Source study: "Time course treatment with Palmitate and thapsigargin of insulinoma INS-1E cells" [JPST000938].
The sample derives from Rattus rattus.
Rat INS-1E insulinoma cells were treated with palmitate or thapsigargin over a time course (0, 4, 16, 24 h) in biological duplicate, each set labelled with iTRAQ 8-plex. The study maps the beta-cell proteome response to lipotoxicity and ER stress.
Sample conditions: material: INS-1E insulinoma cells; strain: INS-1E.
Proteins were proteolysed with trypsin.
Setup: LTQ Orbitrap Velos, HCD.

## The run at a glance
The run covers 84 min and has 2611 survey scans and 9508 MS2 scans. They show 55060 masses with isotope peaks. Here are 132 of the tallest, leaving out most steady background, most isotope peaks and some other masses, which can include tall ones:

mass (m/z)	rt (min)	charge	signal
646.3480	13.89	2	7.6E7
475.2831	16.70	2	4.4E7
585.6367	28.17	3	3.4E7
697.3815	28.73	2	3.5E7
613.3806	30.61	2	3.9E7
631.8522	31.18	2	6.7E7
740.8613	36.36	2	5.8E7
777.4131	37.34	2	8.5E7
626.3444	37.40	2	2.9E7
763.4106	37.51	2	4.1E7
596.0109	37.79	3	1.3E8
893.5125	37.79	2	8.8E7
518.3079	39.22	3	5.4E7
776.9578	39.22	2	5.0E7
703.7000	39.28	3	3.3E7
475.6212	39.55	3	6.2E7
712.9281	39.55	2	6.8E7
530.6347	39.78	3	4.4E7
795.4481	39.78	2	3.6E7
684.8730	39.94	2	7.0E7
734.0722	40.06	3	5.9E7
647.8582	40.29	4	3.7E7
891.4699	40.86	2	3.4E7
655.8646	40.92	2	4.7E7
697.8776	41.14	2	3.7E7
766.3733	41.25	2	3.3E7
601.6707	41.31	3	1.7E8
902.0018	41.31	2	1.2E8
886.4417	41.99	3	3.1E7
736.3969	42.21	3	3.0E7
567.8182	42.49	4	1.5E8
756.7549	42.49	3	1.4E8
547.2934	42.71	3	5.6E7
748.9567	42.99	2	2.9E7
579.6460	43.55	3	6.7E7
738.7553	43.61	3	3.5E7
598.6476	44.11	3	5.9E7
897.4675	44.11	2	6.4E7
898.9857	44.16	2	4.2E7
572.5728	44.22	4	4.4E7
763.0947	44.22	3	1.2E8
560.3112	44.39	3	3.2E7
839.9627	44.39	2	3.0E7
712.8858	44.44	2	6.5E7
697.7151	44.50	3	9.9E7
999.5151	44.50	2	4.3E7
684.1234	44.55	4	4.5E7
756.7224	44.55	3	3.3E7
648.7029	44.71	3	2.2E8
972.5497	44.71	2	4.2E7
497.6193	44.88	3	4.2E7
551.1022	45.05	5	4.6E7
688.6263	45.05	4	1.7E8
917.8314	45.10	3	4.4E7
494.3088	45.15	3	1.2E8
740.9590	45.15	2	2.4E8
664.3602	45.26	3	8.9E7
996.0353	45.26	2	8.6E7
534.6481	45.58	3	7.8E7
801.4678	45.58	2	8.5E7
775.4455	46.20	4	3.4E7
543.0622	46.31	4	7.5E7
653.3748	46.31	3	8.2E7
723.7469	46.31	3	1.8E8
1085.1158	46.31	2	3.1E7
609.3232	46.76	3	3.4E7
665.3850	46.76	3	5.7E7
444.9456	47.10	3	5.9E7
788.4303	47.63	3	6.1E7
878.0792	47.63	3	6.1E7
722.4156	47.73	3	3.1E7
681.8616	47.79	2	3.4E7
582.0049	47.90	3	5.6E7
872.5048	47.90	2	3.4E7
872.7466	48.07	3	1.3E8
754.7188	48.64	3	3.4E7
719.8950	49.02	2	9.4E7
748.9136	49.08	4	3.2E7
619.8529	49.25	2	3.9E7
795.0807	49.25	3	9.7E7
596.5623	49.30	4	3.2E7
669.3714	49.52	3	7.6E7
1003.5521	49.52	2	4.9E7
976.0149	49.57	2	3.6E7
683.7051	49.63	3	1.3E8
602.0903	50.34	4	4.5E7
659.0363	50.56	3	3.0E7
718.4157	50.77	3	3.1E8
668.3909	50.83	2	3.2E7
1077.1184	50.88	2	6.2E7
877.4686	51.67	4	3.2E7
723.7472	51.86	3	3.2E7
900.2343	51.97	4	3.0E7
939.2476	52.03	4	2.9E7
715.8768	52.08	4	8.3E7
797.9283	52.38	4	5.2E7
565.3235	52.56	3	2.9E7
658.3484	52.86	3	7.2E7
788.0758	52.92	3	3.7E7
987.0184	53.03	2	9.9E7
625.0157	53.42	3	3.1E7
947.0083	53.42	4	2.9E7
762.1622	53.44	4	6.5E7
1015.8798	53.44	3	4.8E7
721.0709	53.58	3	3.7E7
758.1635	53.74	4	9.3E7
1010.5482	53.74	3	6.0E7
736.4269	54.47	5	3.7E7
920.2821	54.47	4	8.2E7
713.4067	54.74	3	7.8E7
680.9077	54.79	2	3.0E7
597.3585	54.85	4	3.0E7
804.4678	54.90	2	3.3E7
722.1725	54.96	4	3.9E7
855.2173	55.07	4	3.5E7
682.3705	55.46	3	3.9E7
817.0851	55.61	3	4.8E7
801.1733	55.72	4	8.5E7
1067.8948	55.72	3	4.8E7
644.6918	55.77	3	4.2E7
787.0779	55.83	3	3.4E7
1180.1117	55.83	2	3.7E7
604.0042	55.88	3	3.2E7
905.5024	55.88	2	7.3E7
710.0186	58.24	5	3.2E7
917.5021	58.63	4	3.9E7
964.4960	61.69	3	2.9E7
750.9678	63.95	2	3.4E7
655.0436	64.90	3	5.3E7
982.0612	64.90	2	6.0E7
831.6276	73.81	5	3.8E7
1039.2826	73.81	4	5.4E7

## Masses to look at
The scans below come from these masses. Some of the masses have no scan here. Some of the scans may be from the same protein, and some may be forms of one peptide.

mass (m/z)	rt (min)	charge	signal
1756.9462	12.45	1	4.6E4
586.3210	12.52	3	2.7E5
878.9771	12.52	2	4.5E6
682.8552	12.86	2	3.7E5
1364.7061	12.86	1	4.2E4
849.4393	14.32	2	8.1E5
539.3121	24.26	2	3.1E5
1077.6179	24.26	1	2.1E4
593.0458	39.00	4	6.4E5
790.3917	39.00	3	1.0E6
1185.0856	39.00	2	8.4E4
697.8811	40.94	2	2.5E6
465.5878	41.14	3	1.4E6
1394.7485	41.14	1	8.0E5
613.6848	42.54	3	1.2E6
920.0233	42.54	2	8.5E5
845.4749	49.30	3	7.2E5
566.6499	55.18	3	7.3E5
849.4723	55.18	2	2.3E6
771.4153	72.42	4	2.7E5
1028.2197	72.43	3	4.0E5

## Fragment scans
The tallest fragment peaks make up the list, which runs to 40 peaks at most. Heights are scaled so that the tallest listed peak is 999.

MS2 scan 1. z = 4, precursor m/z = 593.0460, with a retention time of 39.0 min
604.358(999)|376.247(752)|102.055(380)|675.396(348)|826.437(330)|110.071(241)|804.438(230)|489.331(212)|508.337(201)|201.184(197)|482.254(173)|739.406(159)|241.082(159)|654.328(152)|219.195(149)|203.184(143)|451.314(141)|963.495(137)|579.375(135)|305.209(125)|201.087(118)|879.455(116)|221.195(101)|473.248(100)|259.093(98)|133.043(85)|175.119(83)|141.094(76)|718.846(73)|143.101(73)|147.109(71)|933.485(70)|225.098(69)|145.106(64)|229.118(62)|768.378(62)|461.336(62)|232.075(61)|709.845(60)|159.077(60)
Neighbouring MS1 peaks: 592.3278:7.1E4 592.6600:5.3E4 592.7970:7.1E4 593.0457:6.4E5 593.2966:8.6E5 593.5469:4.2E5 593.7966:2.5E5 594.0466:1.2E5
Peak assignments:
mz,ion
451.314,y1
508.337,y2
579.375,y3
739.406,y4
826.437,y5
963.495,y6
482.254,y6(2+)
654.328,y9(2+)
718.846,y10(2+)
376.247,b1
489.331,b2
604.358,b3
675.396,b4
804.438,b5
933.485,b6
473.248,y6-H2O(2+)
709.845,y10-H2O(2+)
461.336,a2
201.087,internal AE
225.098,internal HS
229.118,internal LD
232.075,internal AC(+57.02)
241.082,internal EE-H2O
259.093,internal EE
102.055,Imm-E
110.071,Imm-H
133.043,Imm-C(cam)
305.209,whole tag
Matches: {"(+304.21)-ALDAEEEAC(+57.02)LHSC(+57.02)AGK(+304.21)": "99%"}
From: Mitochondrial import inner membrane translocase subunit Tim10 B (Timm10b, Q9R1B1, Rattus norvegicus)

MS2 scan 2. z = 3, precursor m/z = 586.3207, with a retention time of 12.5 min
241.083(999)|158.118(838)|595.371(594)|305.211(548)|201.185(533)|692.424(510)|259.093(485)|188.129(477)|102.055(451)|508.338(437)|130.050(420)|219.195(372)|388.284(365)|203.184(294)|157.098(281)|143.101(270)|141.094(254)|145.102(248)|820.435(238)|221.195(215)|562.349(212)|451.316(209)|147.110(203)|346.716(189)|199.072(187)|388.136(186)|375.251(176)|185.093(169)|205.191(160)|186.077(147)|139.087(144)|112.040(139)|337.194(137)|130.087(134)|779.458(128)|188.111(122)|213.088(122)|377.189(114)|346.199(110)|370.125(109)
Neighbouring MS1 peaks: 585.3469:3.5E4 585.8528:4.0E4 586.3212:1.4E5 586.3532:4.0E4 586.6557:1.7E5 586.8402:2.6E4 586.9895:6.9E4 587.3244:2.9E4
Peak assignments:
mz,ion
451.316,y1
508.338,y2
595.371,y3
692.424,y4
346.716,y4(2+)
779.458,y5
130.050,b1
259.093,b2
388.136,b3
820.435,b4
241.083,b2-H2O
370.125,b3-H2O
102.055,a1
157.098,internal SP-CO
185.093,internal SP
562.349,internal EK(+304.21)
305.211,whole tag
Matches: {"(+42.01)-SEEK(+304.21)ASSPSGK(+304.21)": "99%"}
From: Threonine--tRNA ligase 1, cytoplasmic (Tars1, Q5XHY5, Rattus norvegicus)

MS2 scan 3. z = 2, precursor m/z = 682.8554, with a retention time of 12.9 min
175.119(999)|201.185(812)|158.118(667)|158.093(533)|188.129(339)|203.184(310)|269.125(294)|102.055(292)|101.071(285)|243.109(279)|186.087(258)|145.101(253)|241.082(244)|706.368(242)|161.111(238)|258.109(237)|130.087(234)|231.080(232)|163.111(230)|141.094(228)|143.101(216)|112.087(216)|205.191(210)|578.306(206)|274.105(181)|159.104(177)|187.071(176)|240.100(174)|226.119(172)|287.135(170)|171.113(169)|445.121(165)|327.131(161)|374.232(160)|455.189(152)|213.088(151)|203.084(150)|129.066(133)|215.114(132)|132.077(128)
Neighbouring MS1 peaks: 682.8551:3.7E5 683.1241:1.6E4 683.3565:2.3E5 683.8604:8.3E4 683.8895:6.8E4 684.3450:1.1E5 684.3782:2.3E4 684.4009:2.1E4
Peak assignments:
mz,ion
175.119,y1
578.306,b3
706.368,b5
158.093,y1-NH3
287.135,y2-NH3
240.100,internal GEA-H2O
243.109,internal GGQ
258.109,internal GEA
101.071,Imm-Q
102.055,Imm-E
112.087,Imm-R-NH3
Matches: {"(+304.21)-SGEAGLGGQER": "90%"}
From: Zinc finger protein 219 (Zfp219, A6KEF7, Rattus norvegicus)

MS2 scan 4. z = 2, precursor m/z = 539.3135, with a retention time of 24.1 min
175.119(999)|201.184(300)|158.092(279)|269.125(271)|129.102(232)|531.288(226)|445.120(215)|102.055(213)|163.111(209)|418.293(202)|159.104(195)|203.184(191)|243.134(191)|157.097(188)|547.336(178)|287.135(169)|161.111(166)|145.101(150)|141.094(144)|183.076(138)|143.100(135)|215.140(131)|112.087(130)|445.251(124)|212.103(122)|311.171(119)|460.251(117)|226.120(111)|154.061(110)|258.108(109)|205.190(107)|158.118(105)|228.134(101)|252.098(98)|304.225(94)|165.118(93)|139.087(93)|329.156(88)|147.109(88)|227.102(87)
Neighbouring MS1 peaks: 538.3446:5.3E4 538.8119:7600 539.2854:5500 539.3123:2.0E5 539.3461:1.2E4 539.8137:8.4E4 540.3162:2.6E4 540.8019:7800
Peak assignments:
mz,ion
175.119,y1
460.251,y4
531.288,y5
418.293,b1
547.336,b2
158.092,y1-NH3
287.135,y2-NH3
228.134,internal AGV
258.108,internal EAG
102.055,Imm-E
112.087,Imm-R-NH3
Matches: {"(+304.21)-LEAGVER": "99%"}
From: KH domain-containing protein 3 (Khdc3, D3ZVV1, Rattus norvegicus)

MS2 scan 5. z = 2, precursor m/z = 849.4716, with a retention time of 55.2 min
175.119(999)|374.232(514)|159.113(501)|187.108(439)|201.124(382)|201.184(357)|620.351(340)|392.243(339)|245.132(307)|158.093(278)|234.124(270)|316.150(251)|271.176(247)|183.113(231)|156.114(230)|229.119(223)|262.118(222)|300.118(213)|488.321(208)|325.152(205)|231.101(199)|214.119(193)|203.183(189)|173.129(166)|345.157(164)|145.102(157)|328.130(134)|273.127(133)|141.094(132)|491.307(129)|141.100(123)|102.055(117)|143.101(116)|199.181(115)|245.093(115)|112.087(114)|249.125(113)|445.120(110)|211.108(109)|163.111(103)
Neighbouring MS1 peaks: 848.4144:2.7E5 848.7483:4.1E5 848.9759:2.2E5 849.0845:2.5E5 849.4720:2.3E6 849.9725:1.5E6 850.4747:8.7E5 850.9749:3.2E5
Peak assignments:
mz,ion
175.119,y1
488.321,y4
392.243,b1
491.307,b2
620.351,b3
158.093,y1-NH3
271.176,y2-NH3
102.055,Imm-E
112.087,Imm-R-NH3
Matches: {"(+304.21)-SVEVNFTESLLR": "90%"}
From: Programmed cell death protein 10 (Pdcd10, Q6NX65, Rattus norvegicus)

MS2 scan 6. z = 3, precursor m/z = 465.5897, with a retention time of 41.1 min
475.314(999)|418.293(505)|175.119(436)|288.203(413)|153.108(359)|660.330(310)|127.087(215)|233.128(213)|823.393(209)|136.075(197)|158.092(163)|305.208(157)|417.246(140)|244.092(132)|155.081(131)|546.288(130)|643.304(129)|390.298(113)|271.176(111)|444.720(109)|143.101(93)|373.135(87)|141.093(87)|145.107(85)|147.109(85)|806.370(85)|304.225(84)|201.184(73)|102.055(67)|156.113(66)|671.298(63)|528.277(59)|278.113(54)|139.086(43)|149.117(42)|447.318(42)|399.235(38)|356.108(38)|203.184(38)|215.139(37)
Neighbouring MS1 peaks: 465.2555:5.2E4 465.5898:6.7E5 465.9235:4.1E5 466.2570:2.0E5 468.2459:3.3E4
Peak assignments:
mz,ion
175.119,y1
288.203,y2
417.246,y3
546.288,y4
660.330,y5
823.393,y6
418.293,b1
475.314,b2
158.092,y1-NH3
271.176,y2-NH3
399.235,y3-H2O
528.277,y4-H2O
643.304,y5-NH3
806.370,y6-NH3
390.298,a1
447.318,a2
127.087,internal GP-CO
155.081,internal GP
244.092,internal NE
278.113,internal YN
373.135,internal NEE
102.055,Imm-E
136.075,Imm-Y
305.208,whole tag
Matches: {"(+304.21)-LGPYNEELR": "99%"}
From: Tubulin-folding cofactor B (Tbcb, Q1RP74, Rattus norvegicus)

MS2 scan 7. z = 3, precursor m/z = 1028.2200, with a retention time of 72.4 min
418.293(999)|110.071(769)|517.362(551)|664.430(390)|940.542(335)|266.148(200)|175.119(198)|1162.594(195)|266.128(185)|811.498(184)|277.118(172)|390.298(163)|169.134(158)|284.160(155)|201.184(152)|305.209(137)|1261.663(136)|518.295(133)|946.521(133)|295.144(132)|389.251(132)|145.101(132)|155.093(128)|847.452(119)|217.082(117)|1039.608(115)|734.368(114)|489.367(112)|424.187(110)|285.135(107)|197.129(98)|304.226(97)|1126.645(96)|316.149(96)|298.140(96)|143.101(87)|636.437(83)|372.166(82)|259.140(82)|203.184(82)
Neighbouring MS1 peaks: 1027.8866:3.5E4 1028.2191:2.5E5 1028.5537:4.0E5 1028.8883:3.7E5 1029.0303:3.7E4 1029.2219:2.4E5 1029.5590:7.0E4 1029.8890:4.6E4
Peak assignments:
mz,ion
175.119,y1
389.251,y3
518.295,y4
734.368,y6
847.452,y7
946.521,y8
1162.594,y10
1261.663,y11
418.293,b1
517.362,b2
664.430,b3
811.498,b4
940.542,b5
1039.608,b6
1126.645,b7
259.140,y2-NH3
390.298,a1
489.367,a2
636.437,a3
169.134,internal PV-CO
197.129,internal PV
217.082,internal SE
266.128,internal HQ
266.148,internal VSP-H2O
277.118,internal FE
284.160,internal VSP
285.135,internal FH
295.144,internal FF
298.140,internal EVS-H2O
316.149,internal EVS
372.166,internal SFH
424.187,internal FFE
110.071,Imm-H
305.209,whole tag
Matches: {"(+304.21)-LVFFEVSPVSFHQVSEVLSEELTR": "99%"}
From: Prolyl 3-hydroxylase OGFOD1 (Ogfod1, A0ABK0M6J4, Rattus norvegicus)

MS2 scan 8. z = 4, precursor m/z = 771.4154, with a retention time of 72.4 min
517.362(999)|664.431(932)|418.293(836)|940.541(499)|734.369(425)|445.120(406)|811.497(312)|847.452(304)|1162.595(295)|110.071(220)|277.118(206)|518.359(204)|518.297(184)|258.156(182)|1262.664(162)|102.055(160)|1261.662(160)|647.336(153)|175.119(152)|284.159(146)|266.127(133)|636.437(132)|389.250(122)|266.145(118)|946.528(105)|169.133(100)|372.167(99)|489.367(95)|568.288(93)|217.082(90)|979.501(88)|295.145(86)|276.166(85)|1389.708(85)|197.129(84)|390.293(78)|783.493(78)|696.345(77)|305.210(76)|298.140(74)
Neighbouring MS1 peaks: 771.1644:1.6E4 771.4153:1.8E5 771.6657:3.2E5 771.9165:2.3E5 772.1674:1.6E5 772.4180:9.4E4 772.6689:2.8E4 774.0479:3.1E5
The same neutral mass as scan 7, at another charge and at about the same time. Shared peaks include that scan's y1, y3, y4, y6, y7, y8, y10 and y11.
Peak assignments:
mz,ion
175.119,y1
276.166,y2
389.250,y3
518.297,y4
647.336,y5
734.369,y6
847.452,y7
946.528,y8
1162.595,y10
1261.662,y11
1389.708,y12
418.293,b1
517.362,b2
664.431,b3
811.497,b4
940.541,b5
258.156,y2-H2O
489.367,a2
636.437,a3
169.133,internal PV-CO
197.129,internal PV
217.082,internal SE
266.127,internal HQ
266.145,internal VSP-H2O
277.118,internal FE
284.159,internal VSP
295.145,internal FF
372.167,internal SFH
568.288,internal PVSFH
696.345,internal PVSFHQ
102.055,Imm-E
110.071,Imm-H
305.210,whole tag
518.359,b2 isotope
1262.664,y11 isotope
Matches: {"(+304.21)-LVFFEVSPVSFHQVSEVLSEELTR": "99%"}
From: Prolyl 3-hydroxylase OGFOD1 (Ogfod1, A0ABK0M6J4, Rattus norvegicus)

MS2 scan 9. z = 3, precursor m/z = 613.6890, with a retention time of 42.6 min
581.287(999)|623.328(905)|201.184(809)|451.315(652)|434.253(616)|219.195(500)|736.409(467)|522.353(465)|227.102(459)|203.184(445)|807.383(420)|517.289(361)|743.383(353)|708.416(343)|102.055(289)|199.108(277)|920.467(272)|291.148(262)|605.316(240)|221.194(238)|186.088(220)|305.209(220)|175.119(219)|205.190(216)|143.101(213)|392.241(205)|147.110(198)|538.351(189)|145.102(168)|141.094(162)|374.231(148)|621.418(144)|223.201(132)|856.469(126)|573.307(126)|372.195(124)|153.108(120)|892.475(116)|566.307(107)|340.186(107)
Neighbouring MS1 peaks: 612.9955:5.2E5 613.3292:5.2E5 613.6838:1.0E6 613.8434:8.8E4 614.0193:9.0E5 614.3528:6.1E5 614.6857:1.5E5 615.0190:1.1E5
Peak assignments:
mz,ion
451.315,y1
522.353,y2
621.418,y3
434.253,b1
581.287,b2
807.383,b4
920.467,b5
517.289,b2-CH4SO
743.383,b4-CH4SO
856.469,b5-CH4SO
892.475,a5
340.186,internal PEI
102.055,Imm-E
305.209,whole tag
Matches: {"(+304.21)-EM(+15.99)PEILGQVAK(+304.21)": "99%"}
From: TELO2-interacting protein 2 (Tti2, Q66H56, Rattus norvegicus)

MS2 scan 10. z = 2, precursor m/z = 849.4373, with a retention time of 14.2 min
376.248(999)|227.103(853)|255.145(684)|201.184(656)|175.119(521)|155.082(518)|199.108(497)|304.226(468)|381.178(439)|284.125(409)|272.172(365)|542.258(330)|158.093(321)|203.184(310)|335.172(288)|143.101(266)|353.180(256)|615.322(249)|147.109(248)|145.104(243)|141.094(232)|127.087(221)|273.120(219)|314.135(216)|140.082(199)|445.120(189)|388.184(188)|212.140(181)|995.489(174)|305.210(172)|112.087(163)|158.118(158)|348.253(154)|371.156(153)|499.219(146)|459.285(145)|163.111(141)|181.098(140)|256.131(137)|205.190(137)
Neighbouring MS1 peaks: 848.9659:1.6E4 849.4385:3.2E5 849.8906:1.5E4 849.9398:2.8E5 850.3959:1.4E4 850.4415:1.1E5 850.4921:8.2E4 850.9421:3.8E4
Peak assignments:
mz,ion
175.119,y1
272.172,y2
615.322,y6
995.489,y10
376.248,b1
158.093,y1-NH3
255.145,y2-NH3
459.285,b2-H2O
348.253,a1
273.120,internal SGQ
284.125,internal EPG
314.135,internal PES
371.156,internal GPES
381.178,internal PEPG
499.219,internal PESGQ
112.087,Imm-R-NH3
305.210,whole tag
Matches: {"(+304.21)-ATPEPGPESGQAPR": "90%"}
From: C2 calcium-dependent domain containing 4C (C2cd4c, A0ABK0LDH7, Rattus norvegicus)

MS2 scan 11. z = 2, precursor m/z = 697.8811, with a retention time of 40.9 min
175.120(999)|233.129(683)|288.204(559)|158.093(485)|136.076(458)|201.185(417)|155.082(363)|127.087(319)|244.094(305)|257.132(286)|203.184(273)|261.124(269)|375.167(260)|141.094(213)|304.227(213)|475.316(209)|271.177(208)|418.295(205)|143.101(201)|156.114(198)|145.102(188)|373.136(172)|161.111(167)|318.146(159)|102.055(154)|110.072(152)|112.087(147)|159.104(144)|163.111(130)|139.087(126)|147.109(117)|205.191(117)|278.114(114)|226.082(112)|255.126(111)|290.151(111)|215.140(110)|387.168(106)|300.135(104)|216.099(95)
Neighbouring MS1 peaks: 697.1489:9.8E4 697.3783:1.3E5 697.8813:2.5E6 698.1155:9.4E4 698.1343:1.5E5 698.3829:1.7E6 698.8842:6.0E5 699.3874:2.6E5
The same neutral mass as scan 6, in a different charge state and at about the same time. The peaks in common include scan 6's b1, b2, y1 and y2.
Peak assignments:
mz,ion
175.120,y1
288.204,y2
418.295,b1
475.316,b2
158.093,y1-NH3
271.177,y2-NH3
318.146,internal GPY
373.136,internal NEE
375.167,internal PYN
102.055,Imm-E
112.087,Imm-R-NH3
136.076,Imm-Y
Matches: {"(+304.21)-LGPYNEELR": "99%"}
From: Tubulin-folding cofactor B (Tbcb, Q1RP74, Rattus norvegicus)

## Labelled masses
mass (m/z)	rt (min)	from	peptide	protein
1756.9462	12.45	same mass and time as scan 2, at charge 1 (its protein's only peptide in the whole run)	(+42.01)-SEEK(+304.21)ASSPSGK(+304.21)	Tars1 (rests on one peptide)
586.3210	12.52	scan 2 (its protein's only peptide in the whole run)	(+42.01)-SEEK(+304.21)ASSPSGK(+304.21)	Tars1 (rests on one peptide)
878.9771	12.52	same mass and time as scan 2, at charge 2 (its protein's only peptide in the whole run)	(+42.01)-SEEK(+304.21)ASSPSGK(+304.21)	Tars1 (rests on one peptide)
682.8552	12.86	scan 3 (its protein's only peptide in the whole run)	(+304.21)-SGEAGLGGQER	Zfp219 (rests on one peptide)
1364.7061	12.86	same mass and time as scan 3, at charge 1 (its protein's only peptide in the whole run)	(+304.21)-SGEAGLGGQER	Zfp219 (rests on one peptide)
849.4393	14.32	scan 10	(+304.21)-ATPEPGPESGQAPR	C2cd4c
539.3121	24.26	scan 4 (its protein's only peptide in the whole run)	(+304.21)-LEAGVER	Khdc3 (rests on one peptide)
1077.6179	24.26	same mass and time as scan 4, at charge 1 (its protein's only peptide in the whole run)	(+304.21)-LEAGVER	Khdc3 (rests on one peptide)
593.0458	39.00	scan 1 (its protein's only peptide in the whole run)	(+304.21)-ALDAEEEAC(+57.02)LHSC(+57.02)AGK(+304.21)	Timm10b (rests on one peptide)
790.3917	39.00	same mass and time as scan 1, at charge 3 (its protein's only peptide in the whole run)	(+304.21)-ALDAEEEAC(+57.02)LHSC(+57.02)AGK(+304.21)	Timm10b (rests on one peptide)
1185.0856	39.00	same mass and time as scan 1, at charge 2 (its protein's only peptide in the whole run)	(+304.21)-ALDAEEEAC(+57.02)LHSC(+57.02)AGK(+304.21)	Timm10b (rests on one peptide)
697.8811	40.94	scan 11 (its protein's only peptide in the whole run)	(+304.21)-LGPYNEELR	Tbcb (rests on one peptide)
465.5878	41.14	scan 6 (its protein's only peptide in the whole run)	(+304.21)-LGPYNEELR	Tbcb (rests on one peptide)
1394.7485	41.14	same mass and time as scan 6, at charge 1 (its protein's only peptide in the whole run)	(+304.21)-LGPYNEELR	Tbcb (rests on one peptide)
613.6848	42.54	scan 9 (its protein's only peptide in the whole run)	(+304.21)-EM(+15.99)PEILGQVAK(+304.21)	Tti2 (rests on one peptide)
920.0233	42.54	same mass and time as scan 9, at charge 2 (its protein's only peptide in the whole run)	(+304.21)-EM(+15.99)PEILGQVAK(+304.21)	Tti2 (rests on one peptide)
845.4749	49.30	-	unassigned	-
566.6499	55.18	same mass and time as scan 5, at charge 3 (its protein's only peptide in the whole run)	(+304.21)-SVEVNFTESLLR	Pdcd10 (rests on one peptide)
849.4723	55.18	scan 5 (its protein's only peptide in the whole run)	(+304.21)-SVEVNFTESLLR	Pdcd10 (rests on one peptide)
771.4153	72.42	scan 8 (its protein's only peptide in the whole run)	(+304.21)-LVFFEVSPVSFHQVSEVLSEELTR	Ogfod1 (rests on one peptide)
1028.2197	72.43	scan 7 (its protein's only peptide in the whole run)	(+304.21)-LVFFEVSPVSFHQVSEVLSEELTR	Ogfod1 (rests on one peptide)